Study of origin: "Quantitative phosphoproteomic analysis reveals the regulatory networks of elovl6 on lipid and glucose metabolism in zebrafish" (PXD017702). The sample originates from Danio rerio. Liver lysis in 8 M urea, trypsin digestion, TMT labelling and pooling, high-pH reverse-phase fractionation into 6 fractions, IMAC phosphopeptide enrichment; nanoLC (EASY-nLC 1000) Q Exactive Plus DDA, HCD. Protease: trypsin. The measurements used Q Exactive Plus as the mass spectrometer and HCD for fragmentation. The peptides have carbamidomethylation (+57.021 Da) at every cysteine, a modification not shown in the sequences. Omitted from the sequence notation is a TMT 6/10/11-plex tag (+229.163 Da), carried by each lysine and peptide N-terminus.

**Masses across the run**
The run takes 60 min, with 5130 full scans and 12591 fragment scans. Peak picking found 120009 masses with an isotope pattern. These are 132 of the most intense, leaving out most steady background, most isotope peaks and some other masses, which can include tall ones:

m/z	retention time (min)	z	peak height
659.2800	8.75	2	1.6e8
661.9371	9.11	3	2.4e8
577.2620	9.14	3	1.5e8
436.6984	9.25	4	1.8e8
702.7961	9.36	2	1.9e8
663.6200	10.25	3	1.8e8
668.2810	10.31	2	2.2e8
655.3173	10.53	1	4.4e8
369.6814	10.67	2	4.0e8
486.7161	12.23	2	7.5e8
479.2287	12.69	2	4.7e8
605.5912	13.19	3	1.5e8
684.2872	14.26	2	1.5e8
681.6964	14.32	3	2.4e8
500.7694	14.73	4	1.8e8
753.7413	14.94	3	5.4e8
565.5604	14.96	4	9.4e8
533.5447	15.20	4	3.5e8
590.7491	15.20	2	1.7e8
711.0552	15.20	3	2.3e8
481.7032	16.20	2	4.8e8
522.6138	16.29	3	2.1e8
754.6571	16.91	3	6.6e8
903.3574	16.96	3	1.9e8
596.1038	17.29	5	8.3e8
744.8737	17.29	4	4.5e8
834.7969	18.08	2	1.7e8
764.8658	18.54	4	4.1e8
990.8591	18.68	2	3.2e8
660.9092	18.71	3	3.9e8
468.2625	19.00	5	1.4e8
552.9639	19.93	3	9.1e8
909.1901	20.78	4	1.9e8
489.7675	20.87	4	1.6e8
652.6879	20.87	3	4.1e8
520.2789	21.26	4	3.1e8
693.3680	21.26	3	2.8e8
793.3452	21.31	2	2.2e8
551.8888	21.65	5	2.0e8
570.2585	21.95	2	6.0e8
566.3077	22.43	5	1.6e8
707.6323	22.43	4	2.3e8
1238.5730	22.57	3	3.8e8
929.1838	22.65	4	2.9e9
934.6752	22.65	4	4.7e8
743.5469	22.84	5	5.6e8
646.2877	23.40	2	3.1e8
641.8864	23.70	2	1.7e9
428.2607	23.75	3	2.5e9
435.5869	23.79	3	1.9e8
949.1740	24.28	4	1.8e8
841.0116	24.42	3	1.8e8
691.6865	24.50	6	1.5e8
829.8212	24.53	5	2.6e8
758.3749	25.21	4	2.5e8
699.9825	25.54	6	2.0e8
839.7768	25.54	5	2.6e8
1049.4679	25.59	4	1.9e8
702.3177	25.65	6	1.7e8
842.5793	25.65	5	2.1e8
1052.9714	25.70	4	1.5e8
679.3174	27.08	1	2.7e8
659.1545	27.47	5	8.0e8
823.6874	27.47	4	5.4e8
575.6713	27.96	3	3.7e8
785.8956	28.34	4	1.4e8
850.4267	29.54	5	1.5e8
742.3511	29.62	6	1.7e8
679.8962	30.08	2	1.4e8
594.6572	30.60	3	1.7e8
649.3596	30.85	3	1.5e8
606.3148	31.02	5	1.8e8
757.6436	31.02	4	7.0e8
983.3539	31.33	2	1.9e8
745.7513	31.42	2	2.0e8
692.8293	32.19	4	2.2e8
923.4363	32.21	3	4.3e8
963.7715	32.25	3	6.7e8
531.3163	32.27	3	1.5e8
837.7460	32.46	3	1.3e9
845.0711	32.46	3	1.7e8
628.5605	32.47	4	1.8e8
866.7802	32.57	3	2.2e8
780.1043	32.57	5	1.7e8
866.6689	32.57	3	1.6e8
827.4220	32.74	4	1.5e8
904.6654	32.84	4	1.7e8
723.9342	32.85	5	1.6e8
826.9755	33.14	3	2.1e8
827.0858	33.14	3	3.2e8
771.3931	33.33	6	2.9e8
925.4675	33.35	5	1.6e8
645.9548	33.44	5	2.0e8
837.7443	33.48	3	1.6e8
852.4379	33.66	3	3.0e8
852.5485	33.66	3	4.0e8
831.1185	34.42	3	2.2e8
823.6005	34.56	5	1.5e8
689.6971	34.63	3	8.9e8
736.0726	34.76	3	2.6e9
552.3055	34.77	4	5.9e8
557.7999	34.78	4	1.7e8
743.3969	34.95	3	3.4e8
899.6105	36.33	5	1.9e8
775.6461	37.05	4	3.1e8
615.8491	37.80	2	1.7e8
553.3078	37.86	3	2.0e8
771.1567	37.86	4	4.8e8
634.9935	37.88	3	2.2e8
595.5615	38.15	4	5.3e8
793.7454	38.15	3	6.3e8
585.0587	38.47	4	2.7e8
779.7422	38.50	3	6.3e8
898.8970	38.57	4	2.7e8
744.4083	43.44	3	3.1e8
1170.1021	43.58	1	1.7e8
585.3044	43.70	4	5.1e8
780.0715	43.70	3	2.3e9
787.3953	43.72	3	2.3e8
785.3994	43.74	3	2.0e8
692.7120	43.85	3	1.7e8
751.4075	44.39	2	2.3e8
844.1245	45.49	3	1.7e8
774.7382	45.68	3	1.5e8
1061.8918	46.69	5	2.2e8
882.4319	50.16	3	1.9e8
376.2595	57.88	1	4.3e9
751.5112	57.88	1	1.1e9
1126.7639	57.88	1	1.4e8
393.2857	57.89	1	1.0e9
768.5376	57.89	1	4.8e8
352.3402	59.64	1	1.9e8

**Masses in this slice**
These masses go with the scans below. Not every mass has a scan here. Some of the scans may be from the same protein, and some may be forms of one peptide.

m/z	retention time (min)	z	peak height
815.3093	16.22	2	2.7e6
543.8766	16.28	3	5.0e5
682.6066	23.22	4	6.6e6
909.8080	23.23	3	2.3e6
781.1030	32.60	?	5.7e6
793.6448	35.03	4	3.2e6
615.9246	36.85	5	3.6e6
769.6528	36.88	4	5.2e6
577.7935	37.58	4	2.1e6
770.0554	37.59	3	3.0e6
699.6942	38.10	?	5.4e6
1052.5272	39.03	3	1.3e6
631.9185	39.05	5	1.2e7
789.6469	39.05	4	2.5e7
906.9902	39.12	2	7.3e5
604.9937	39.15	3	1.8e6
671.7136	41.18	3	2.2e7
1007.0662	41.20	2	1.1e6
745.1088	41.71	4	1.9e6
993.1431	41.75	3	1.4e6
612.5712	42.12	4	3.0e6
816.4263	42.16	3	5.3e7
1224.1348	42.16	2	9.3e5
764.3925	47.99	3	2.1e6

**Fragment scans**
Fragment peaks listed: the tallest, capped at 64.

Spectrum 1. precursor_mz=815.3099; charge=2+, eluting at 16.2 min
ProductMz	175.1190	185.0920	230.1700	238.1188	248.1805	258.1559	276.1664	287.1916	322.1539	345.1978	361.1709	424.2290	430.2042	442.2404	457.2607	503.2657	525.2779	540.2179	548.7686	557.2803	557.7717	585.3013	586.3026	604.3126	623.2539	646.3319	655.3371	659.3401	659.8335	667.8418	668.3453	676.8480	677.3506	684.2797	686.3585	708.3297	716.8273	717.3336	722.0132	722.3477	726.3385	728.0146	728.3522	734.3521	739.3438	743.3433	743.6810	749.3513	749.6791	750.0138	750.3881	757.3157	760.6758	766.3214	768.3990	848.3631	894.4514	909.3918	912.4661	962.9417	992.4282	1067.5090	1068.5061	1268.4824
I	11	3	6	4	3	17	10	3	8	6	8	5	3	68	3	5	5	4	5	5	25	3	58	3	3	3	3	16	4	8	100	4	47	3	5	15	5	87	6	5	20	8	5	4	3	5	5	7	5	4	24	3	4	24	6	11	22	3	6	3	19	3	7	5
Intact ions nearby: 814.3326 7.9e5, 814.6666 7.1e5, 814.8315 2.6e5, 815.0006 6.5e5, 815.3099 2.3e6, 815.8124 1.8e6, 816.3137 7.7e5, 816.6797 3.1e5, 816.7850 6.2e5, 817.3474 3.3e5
Peak assignments: y_1 +R = 175.1190; y_2 +T = 276.1664; y_4 +PS(+79.97) = 540.2179; b_1 +G = 287.1916; b_3 +SE = 503.2657; b_4 +T(+79.97) = 684.2797; b_7 +PGA = 909.3918; y_2-H2O = 258.1559; y_4-H3PO4 = 442.2404; y_5-H3PO4 = 623.2539; y_8-H3PO4 = 848.3631; b_4-H3PO4 = 586.3026; b_8-H3PO4 = 992.4282; precursor-H3PO4++ = 766.3214; whole tag = 230.1700
Assignment: GSET(+79.97)PGAT(+79.97)PS(+79.97)TR (prob. 0.85); GSET(+79.97)PGAT(+79.97)PST(+79.97)R (prob. 0.15)
The peaks do not settle the modification site.
From: Splicing factor 3B subunit 1 (sf3b1, F1QQZ1)

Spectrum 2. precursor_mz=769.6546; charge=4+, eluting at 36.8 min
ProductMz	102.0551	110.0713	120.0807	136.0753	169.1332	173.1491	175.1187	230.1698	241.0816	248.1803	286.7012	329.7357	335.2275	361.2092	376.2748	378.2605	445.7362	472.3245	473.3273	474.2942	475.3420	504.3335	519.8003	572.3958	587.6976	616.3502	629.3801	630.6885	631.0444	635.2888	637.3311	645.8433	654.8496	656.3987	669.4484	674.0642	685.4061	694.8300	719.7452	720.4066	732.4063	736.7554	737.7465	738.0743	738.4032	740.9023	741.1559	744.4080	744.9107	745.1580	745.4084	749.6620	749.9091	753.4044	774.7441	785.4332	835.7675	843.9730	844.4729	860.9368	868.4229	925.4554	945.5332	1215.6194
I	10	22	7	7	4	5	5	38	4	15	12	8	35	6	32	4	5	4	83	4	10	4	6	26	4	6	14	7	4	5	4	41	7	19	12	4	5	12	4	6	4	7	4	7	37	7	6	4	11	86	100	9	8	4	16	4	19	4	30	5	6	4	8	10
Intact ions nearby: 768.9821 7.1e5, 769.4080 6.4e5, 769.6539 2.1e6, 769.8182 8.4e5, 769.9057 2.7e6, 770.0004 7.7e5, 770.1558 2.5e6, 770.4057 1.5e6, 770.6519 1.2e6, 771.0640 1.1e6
Peak assignments: y_1 +K = 376.2748; y_2 +P = 473.3273; y_4 +PD = 685.4061; y_8++ = 629.3801; y_12++ = 844.4729; y_17+++ = 774.7441; b_1 +M = 361.2092; b_2 +I = 474.2942; b_9++ = 694.8300; b_19+++ = 868.4229; b_4-H3PO4 = 656.3987; b_7-H3PO4++ = 519.8003; b_9-H3PO4++ = 645.8433; b_13-H3PO4++ = 860.9368; precursor-H3PO4++++ = 745.1580; PERHD internal = 635.2888; imm(E) = 102.0551; imm(H) = 110.0713; imm(F) = 120.0807; whole tag = 230.1698; precursor-H3PO4++++ 13C = 745.4084
Assignment: MIIS(+79.97)PERHDPFADGGKTPDPK (prob. 0.99)
From: Splicing factor 3B subunit 1 (sf3b1, F1QQZ1)

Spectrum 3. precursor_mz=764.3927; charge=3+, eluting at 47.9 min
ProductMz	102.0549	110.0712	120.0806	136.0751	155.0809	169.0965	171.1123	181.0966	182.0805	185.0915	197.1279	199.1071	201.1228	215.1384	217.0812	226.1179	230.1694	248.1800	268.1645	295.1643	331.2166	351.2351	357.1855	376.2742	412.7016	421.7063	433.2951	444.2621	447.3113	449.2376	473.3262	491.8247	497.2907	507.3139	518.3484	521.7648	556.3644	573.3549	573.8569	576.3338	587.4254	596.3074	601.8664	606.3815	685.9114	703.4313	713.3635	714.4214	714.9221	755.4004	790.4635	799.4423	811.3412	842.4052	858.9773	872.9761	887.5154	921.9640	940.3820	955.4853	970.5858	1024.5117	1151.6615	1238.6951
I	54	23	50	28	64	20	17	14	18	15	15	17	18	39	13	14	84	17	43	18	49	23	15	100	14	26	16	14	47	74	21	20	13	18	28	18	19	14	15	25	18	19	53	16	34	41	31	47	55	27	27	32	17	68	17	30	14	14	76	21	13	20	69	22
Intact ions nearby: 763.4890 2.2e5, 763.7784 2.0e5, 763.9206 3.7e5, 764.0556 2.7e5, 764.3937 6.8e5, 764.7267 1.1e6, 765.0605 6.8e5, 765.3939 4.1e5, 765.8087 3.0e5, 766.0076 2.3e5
Peak assignments: y_1 +Y = 182.0805; y_2 +L = 295.1643; y_4 +PG = 449.2376; y_5 +F = 596.3074; y_8 +PTK = 1151.6615; y_8++ = 576.3338; y_9 +S = 1238.6951; b_1 +T = 331.2166; b_5 = 811.3412; b_6 +E = 940.3820; b_12++ = 921.9640; b_3-H3PO4 = 497.2907; b_5-H3PO4 = 713.3635; b_6-H3PO4 = 842.4052; b_7-H3PO4 = 955.4853; b_11-H3PO4++ = 799.4423; b_12-H3PO4++ = 872.9761; PGL internal = 268.1645; PTK internal = 556.3644; TKF internal = 606.3815; PTKF internal = 703.4313; imm(E) = 102.0549; imm(F) = 120.0806; imm(Y) = 136.0751; whole tag = 230.1694
Assignment: TPS(+79.97)SEEISPTKFPGLY (prob. 0.75); TPSS(+79.97)EEISPTKFPGLY (prob. 0.20)
The peaks do not settle the modification site.
From: RalA-binding protein 1 (ralbp1, Q6NYN4)

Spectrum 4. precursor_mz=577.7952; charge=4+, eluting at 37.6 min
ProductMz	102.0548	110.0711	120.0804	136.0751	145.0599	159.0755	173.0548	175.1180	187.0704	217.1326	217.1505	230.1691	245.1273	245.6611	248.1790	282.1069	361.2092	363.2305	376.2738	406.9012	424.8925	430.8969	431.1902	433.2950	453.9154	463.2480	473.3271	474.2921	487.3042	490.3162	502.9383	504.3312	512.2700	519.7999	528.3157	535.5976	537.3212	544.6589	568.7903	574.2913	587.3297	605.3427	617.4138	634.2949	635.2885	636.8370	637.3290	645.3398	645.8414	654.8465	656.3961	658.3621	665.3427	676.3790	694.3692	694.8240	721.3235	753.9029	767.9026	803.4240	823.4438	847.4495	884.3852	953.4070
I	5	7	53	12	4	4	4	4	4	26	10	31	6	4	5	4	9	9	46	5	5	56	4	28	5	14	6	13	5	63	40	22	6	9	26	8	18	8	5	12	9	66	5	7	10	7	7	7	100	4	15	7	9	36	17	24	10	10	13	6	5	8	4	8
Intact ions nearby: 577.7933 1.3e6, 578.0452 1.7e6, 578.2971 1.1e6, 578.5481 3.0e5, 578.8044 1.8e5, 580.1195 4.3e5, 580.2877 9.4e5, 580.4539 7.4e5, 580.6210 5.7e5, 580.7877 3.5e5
Relative to scan 2, the neutral mass is about 767.44 Da lighter. Recurring here: that scan's b_1, b_2, b_9++ and y_1. Moved by the same mass, divided by the ion's charge: scan 2's y_8++ to 245.6611 (y_3++ here).
Peak assignments: y_1 +K = 376.2738; y_2 +G = 433.2950; y_2++ = 217.1505; y_3 +G = 490.3162; y_3++ = 245.6611; y_4 +D = 605.3427; y_5 +A = 676.3790; y_6 +F = 823.4438; b_1 +M = 361.2092; b_2 +I = 474.2921; b_7++ = 568.7903; b_9++ +HD = 694.8240; y_4-H2O = 587.3297; y_5-H2O = 658.3621; b_4-H3PO4 = 656.3961; b_7-H3PO4++ = 519.7999; b_9-H3PO4++ = 645.8414; b_10-H3PO4++ = 694.3692; b_11-H3PO4++ = 767.9026; b_12-H3PO4++ = 803.4240; DG-CO internal = 145.0599; AD-CO internal = 159.0755; DG internal = 173.0548; AD internal = 187.0704; PF-CO internal = 217.1326; PF internal = 245.1273; DPFA internal = 431.1902; PERHD internal = 635.2885; imm(E) = 102.0548; imm(H) = 110.0711; imm(F) = 120.0804; whole tag = 230.1691
Assignment: MIIS(+79.97)PERHDPFADGGK (prob. 0.99)
From: Splicing factor 3B subunit 1 (sf3b1, F1QQZ1)

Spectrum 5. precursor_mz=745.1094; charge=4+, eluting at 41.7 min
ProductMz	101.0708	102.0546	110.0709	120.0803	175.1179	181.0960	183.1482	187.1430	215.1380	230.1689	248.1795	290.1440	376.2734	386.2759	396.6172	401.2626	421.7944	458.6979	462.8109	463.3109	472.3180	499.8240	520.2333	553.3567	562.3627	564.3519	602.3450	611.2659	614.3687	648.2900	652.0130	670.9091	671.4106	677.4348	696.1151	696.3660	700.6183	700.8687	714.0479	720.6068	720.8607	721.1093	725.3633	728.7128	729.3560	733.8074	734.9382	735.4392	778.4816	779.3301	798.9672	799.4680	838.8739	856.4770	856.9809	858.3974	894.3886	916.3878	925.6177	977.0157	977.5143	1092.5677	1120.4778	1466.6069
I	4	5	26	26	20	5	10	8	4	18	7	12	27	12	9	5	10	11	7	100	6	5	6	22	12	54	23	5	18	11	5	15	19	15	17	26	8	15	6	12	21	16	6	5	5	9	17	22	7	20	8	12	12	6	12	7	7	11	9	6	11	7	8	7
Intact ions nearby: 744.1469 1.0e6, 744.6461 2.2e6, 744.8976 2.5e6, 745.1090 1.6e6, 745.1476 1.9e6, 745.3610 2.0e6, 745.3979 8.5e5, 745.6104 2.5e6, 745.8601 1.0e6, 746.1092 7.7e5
Peak assignments: y_1 +R = 175.1179; y_2 +D = 290.1440; y_4 +TE = 520.2333; y_5 +Q = 648.2900; y_6 +M = 779.3301; y_7 +H = 916.3878; y_7++ = 458.6979; y_9 +GF = 1120.4778; y_10++ +T = 611.2659; y_13 +GGM = 1466.6069; y_13++ = 733.8074; y_15++ +PI = 838.8739; b_3++ +KLA = 386.2759; b_4++ +A = 421.7944; b_5-H3PO4 = 925.6177; b_5-H3PO4++ = 463.3109; b_7-H3PO4++ = 602.3450; precursor-H3PO4++++ = 720.6068; imm(Q) = 101.0708; imm(E) = 102.0546; imm(H) = 110.0709; imm(F) = 120.0803; whole tag = 230.1689; precursor-H3PO4++++ 13C = 720.8607; precursor-H3PO4++++ 13C2 = 721.1093
Assignment: KLAAT(+79.97)PT(+79.97)PIGGMTGFHMQTEDR (prob. 0.99)
From: Splicing factor 3B subunit 1 (sf3b1, F1QQZ1)

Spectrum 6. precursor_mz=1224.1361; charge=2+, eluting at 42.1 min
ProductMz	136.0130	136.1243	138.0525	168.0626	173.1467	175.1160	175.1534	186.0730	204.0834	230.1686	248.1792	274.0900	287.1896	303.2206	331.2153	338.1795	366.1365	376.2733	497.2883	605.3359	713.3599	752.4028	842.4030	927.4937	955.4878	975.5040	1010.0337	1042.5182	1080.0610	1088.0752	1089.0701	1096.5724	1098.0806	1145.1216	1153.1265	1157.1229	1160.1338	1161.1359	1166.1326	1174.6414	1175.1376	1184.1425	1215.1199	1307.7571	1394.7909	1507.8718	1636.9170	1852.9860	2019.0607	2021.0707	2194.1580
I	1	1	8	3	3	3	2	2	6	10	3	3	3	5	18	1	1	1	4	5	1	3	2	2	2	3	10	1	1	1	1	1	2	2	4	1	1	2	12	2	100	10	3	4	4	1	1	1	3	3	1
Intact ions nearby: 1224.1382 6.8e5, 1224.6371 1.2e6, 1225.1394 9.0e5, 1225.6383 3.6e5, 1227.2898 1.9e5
Peak assignments: y_1 +R = 175.1160; y_2 +Y = 338.1795; y_5 +PGL = 605.3359; y_6 +F = 752.4028; y_9 +PTK = 1307.7571; y_10 +S = 1394.7909; y_11 +I = 1507.8718; y_12 +E = 1636.9170; y_14 +SE = 1852.9860; b_1 +T = 331.2153; y_16-H3PO4 = 2019.0607; y_16-H3PO4++ = 1010.0337; b_3-H3PO4 = 497.2883; b_5-H3PO4 = 713.3599; b_6-H3PO4 = 842.4030; b_7-H3PO4 = 955.4878; b_8-H3PO4 = 1042.5182; b_16-H3PO4++ = 1088.0752; a_1 = 303.2206; precursor-H3PO4++ = 1175.1376; precursor-H2O++ = 1215.1199; whole tag = 230.1686
Assignment: TPS(+79.97)SEEISPTKFPGLYR (prob. 0.95)
From: RalA-binding protein 1 (ralbp1, Q6NYN4)

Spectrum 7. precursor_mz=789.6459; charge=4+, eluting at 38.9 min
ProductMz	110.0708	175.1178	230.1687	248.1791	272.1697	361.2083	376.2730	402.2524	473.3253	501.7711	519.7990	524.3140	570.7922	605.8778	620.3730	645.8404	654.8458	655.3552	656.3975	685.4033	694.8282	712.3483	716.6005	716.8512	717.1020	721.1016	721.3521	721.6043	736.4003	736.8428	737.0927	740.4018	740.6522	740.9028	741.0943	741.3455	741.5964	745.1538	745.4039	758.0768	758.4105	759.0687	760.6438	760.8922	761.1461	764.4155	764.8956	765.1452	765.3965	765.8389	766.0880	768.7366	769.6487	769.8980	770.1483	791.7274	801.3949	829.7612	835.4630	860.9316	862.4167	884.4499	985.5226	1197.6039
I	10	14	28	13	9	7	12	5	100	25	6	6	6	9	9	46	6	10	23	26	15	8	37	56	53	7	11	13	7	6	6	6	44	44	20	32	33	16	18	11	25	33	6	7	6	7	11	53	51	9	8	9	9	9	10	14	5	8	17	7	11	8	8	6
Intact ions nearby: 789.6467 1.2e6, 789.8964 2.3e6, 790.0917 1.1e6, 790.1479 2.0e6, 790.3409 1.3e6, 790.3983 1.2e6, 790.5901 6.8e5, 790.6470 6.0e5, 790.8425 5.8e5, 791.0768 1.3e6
Against scan 2, this peptide measures about 79.97 Da heavier. Shared peaks include that scan's b_1, b_9++, y_1, y_2 and y_4. Moved by the same mass, divided by the ion's charge: scan 2's y_12++ to 884.4499, y_17+++ to 801.3949.
Peak assignments: y_1 +K = 376.2730; y_2 +P = 473.3253; y_4 +PD = 685.4033; y_12++ = 884.4499; y_17+++ = 801.3949; b_1 +M = 361.2083; b_9++ = 694.8282; y_8-H3PO4++ = 620.3730; y_12-H3PO4++ = 835.4630; b_4-H3PO4 = 656.3975; b_7-H3PO4++ = 519.7990; b_9-H3PO4++ = 645.8404; b_13-H3PO4++ = 860.9316; precursor-H3PO4++++ = 765.1452; imm(H) = 110.0708; whole tag = 230.1687; precursor-H3PO4++++ 13C = 765.3965
Assignment: MIIS(+79.97)PERHDPFADGGKT(+79.97)PDPK (prob. 0.90)
From: Splicing factor 3B subunit 1 (sf3b1, F1QQZ1)

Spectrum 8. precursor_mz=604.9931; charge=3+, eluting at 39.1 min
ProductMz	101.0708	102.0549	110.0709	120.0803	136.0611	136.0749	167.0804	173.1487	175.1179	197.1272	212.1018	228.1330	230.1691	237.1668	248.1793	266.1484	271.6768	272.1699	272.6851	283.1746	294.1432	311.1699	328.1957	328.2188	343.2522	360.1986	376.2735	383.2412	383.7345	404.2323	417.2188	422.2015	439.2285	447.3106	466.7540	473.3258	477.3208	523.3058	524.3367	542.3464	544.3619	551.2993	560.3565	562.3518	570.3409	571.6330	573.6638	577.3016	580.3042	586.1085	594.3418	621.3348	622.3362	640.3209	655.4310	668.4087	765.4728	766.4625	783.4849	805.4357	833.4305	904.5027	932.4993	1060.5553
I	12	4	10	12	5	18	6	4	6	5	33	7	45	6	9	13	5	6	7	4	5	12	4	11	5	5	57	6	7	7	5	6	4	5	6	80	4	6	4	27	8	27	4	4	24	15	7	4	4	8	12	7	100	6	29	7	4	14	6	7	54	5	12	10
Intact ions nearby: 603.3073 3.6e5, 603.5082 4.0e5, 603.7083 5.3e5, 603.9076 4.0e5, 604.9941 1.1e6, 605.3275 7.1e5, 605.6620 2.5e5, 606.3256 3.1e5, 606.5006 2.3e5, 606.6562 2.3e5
Peak assignments: y_1 +K = 376.2735; y_2 +P = 473.3258; y_2++ = 237.1668; y_3 +S(+79.97) = 640.3209; b_2 +SS = 404.2323; b_3 +F = 551.2993; b_4 +A = 622.3362; b_6 +PN = 833.4305; b_7 +V = 932.4993; b_8 +Q = 1060.5553; y_3-H3PO4 = 542.3464; y_3-H3PO4++ = 271.6768; y_4-H3PO4 = 655.4310; y_4-H3PO4++ = 328.2188; y_5-H3PO4 = 783.4849; a_3 = 523.3058; a_4 = 594.3418; a_6 = 805.4357; a_7 = 904.5027; PN internal = 212.1018; VQ internal = 228.1330; PNV internal = 311.1699; PNVQ internal = 439.2285; imm(Q) = 101.0708; imm(F) = 120.0803; whole tag = 230.1691
Assignment: SSFAPNVQIS(+79.97)PK (prob. 0.99)
From: Serum response factor-binding protein 1 (srfbp1, Q6DI30)

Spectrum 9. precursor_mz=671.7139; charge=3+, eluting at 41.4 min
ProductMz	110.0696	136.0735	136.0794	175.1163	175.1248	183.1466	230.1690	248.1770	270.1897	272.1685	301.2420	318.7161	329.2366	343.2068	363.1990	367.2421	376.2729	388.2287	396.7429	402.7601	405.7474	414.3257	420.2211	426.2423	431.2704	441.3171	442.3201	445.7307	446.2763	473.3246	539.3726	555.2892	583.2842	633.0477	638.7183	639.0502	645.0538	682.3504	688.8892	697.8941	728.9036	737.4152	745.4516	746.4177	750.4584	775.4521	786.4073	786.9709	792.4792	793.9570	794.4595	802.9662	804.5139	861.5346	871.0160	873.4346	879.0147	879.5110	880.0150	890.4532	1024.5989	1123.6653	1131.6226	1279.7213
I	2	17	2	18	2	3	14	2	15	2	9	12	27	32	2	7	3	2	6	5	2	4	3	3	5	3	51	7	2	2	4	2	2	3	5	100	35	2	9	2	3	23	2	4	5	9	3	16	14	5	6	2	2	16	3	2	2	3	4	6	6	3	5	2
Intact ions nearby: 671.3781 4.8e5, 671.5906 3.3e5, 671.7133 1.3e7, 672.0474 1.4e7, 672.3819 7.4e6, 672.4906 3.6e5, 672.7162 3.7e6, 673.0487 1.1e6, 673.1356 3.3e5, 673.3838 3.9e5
Peak assignments: y_1 +R = 175.1163; y_3 +PA = 343.2068; y_7 = 890.4532; y_7++ = 445.7307; y_14++ = 786.4073; b_1 +V = 329.2366; b_2 +L = 442.3201; b_3 +P = 539.3726; b_6 +PPA = 804.5139; b_7 +G = 861.5346; b_8 +Y = 1024.5989; b_9 +V = 1123.6653; b_12++ +PIR = 745.4516; y_4-H3PO4 = 426.2423; y_7-H3PO4 = 792.4792; y_7-NH3 = 873.4346; y_7-H3PO4++ = 396.7429; y_8-H3PO4++ = 446.2763; y_12-H3PO4 = 1279.7213; y_13-H3PO4++ = 688.8892; y_14-H3PO4++ = 737.4152; y_15-H3PO4++ = 793.9570; b_13-H3PO4++ = 786.9709; b_15-H3PO4++ = 871.0160; a_1 = 301.2420; a_2 = 414.3257; precursor-H3PO4+++ = 639.0502; IR internal = 270.1897; PPPA internal = 363.1990; PIR internal = 367.2421; PPPAG internal = 420.2211; PPPAGY internal = 583.2842; imm(Y) = 136.0735; whole tag = 230.1690; y_15-H3PO4++ 13C = 794.4595
Assignment: VLPPPAGYVPIRT(+79.97)PAR (prob. 0.99)
From: Splicing factor 3B subunit 1 (sf3b1, F1QQZ1)

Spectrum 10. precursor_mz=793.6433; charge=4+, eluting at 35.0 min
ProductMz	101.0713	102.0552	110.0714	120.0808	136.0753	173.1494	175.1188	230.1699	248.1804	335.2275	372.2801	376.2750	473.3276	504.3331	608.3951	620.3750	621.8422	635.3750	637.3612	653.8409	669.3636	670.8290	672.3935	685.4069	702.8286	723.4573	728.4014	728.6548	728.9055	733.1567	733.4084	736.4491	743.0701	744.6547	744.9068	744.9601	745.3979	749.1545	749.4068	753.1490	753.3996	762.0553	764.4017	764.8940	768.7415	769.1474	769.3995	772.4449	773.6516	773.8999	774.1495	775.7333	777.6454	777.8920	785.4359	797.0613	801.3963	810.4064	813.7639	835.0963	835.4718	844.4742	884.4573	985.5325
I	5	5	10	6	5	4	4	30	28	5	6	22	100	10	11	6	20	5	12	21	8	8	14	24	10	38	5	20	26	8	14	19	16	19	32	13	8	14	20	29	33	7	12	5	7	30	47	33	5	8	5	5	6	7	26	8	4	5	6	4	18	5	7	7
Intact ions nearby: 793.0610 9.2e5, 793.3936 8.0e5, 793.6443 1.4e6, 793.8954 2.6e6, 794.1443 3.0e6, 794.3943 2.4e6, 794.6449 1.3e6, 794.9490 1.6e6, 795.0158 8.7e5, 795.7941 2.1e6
Compared with scan 7, this peptide measures about 15.99 Da heavier. Shared peaks include scan 7's y_1, y_2, y_4, y_12++ and y_17+++. Moved by the same mass, divided by the ion's charge: that scan's b_9++ to 702.8286.
Peak assignments: y_1 +K = 376.2750; y_2 +P = 473.3276; y_4 +PD = 685.4069; y_8++ = 669.3636; y_12++ = 884.4573; y_17+++ = 801.3963; b_9++ = 702.8286; y_8-H3PO4++ = 620.3750; y_12-H3PO4++ = 835.4718; b_4-H3PO4 = 672.3935; b_9-H3PO4++ = 653.8409; precursor-H3PO4++++ = 769.1474; precursor-CH4SO++++ = 777.6454; imm(E) = 102.0552; imm(H) = 110.0714; imm(F) = 120.0808; whole tag = 230.1699; precursor-H3PO4++++ 13C = 769.3995; precursor-CH4SO++++ 13C = 777.8920
Assignment: M(+15.99)IIS(+79.97)PERHDPFADGGKT(+79.97)PDPK (prob. 0.90)
From: Splicing factor 3B subunit 1 (sf3b1, F1QQZ1)

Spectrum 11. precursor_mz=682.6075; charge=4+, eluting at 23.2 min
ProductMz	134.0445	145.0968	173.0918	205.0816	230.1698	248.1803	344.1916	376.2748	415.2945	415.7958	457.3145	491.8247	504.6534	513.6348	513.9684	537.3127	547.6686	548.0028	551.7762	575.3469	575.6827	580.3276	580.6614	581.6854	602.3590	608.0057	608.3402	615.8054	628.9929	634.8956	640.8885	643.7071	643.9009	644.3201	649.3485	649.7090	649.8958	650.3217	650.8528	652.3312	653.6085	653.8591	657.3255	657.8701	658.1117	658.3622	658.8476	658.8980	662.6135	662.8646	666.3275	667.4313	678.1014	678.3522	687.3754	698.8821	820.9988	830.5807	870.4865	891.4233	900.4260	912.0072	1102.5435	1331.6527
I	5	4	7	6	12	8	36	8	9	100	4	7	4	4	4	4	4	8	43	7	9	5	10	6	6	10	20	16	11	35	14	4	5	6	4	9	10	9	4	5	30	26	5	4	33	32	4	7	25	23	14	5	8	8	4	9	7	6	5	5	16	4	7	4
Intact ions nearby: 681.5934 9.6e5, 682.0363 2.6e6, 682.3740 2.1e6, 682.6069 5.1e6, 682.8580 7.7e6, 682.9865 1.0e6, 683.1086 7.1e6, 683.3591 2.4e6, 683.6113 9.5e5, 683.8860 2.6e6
Peak assignments: y_1 +K = 376.2748; y_3 +PK = 830.5807; y_3++ = 415.7958; y_8++ = 698.8821; b_3 +RWD = 687.3754; b_3++ = 344.1916; b_7 = 1102.5435; b_7++ = 551.7762; b_8++ +Q = 615.8054; b_9 +T = 1331.6527; b_9++ = 666.3275; y_4-H3PO4++ = 457.3145; y_8-H3PO4++ = 649.8958; b_9-H2O++ = 657.3255; b_14-H3PO4++ = 900.4260; precursor-H3PO4++++ = 658.1117; precursor-H2O++++ = 678.1014; precursor-NH3++++ = 678.3522; TA-CO internal = 145.0968; TA internal = 173.0918; whole tag = 230.1698; precursor-H3PO4++++ 13C = 658.3622
Assignment: RWDQTADQTPSNST(+79.97)PKK (prob. 0.85)
From: Splicing factor 3B subunit 1 (sf3b1, F1QQZ1)

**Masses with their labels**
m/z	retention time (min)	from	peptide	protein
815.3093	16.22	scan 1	GSET(+79.97)PGAT(+79.97)PS(+79.97)TR (site uncertain)	sf3b1
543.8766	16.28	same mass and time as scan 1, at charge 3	GSET(+79.97)PGAT(+79.97)PS(+79.97)TR (site uncertain)	sf3b1
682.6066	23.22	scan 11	RWDQTADQTPSNST(+79.97)PKK	sf3b1
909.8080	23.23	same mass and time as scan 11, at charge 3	RWDQTADQTPSNST(+79.97)PKK	sf3b1
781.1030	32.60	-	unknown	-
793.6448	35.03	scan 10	M(+15.99)IIS(+79.97)PERHDPFADGGKT(+79.97)PDPK	sf3b1
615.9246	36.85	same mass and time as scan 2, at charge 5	MIIS(+79.97)PERHDPFADGGKTPDPK	sf3b1
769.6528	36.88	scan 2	MIIS(+79.97)PERHDPFADGGKTPDPK	sf3b1
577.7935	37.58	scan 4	MIIS(+79.97)PERHDPFADGGK	sf3b1
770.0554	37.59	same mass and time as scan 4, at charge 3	MIIS(+79.97)PERHDPFADGGK	sf3b1
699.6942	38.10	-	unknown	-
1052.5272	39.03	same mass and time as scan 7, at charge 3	MIIS(+79.97)PERHDPFADGGKT(+79.97)PDPK	sf3b1
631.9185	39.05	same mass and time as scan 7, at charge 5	MIIS(+79.97)PERHDPFADGGKT(+79.97)PDPK	sf3b1
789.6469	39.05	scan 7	MIIS(+79.97)PERHDPFADGGKT(+79.97)PDPK	sf3b1
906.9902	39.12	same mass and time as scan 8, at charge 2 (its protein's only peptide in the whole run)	SSFAPNVQIS(+79.97)PK	srfbp1 (rests on one peptide)
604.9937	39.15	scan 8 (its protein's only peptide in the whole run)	SSFAPNVQIS(+79.97)PK	srfbp1 (rests on one peptide)
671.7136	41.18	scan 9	VLPPPAGYVPIRT(+79.97)PAR	sf3b1
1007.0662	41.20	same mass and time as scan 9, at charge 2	VLPPPAGYVPIRT(+79.97)PAR	sf3b1
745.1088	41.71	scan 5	KLAAT(+79.97)PT(+79.97)PIGGMTGFHMQTEDR	sf3b1
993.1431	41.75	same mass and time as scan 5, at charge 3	KLAAT(+79.97)PT(+79.97)PIGGMTGFHMQTEDR	sf3b1
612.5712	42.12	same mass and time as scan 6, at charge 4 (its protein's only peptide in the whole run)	TPS(+79.97)SEEISPTKFPGLYR	ralbp1 (rests on one peptide)
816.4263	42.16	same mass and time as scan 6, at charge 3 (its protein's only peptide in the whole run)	TPS(+79.97)SEEISPTKFPGLYR	ralbp1 (rests on one peptide)
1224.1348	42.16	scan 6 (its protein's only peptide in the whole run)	TPS(+79.97)SEEISPTKFPGLYR	ralbp1 (rests on one peptide)
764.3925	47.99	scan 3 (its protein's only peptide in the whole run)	TPS(+79.97)SEEISPTKFPGLY (site uncertain)	ralbp1 (rests on one peptide)

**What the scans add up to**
- Scans 1, 2, 4, 5, 7, 9, 10 and 11: 6 peptides of Splicing factor 3B subunit 1 (sf3b1, F1QQZ1). These scans cover residues 128-148, 201-217, 253-264 and 425-462 of its 1315 residues.
- Scans 3 and 6: 2 peptides of RalA-binding protein 1 (ralbp1, Q6NYN4). These scans cover residues 27-43 of its 665 residues.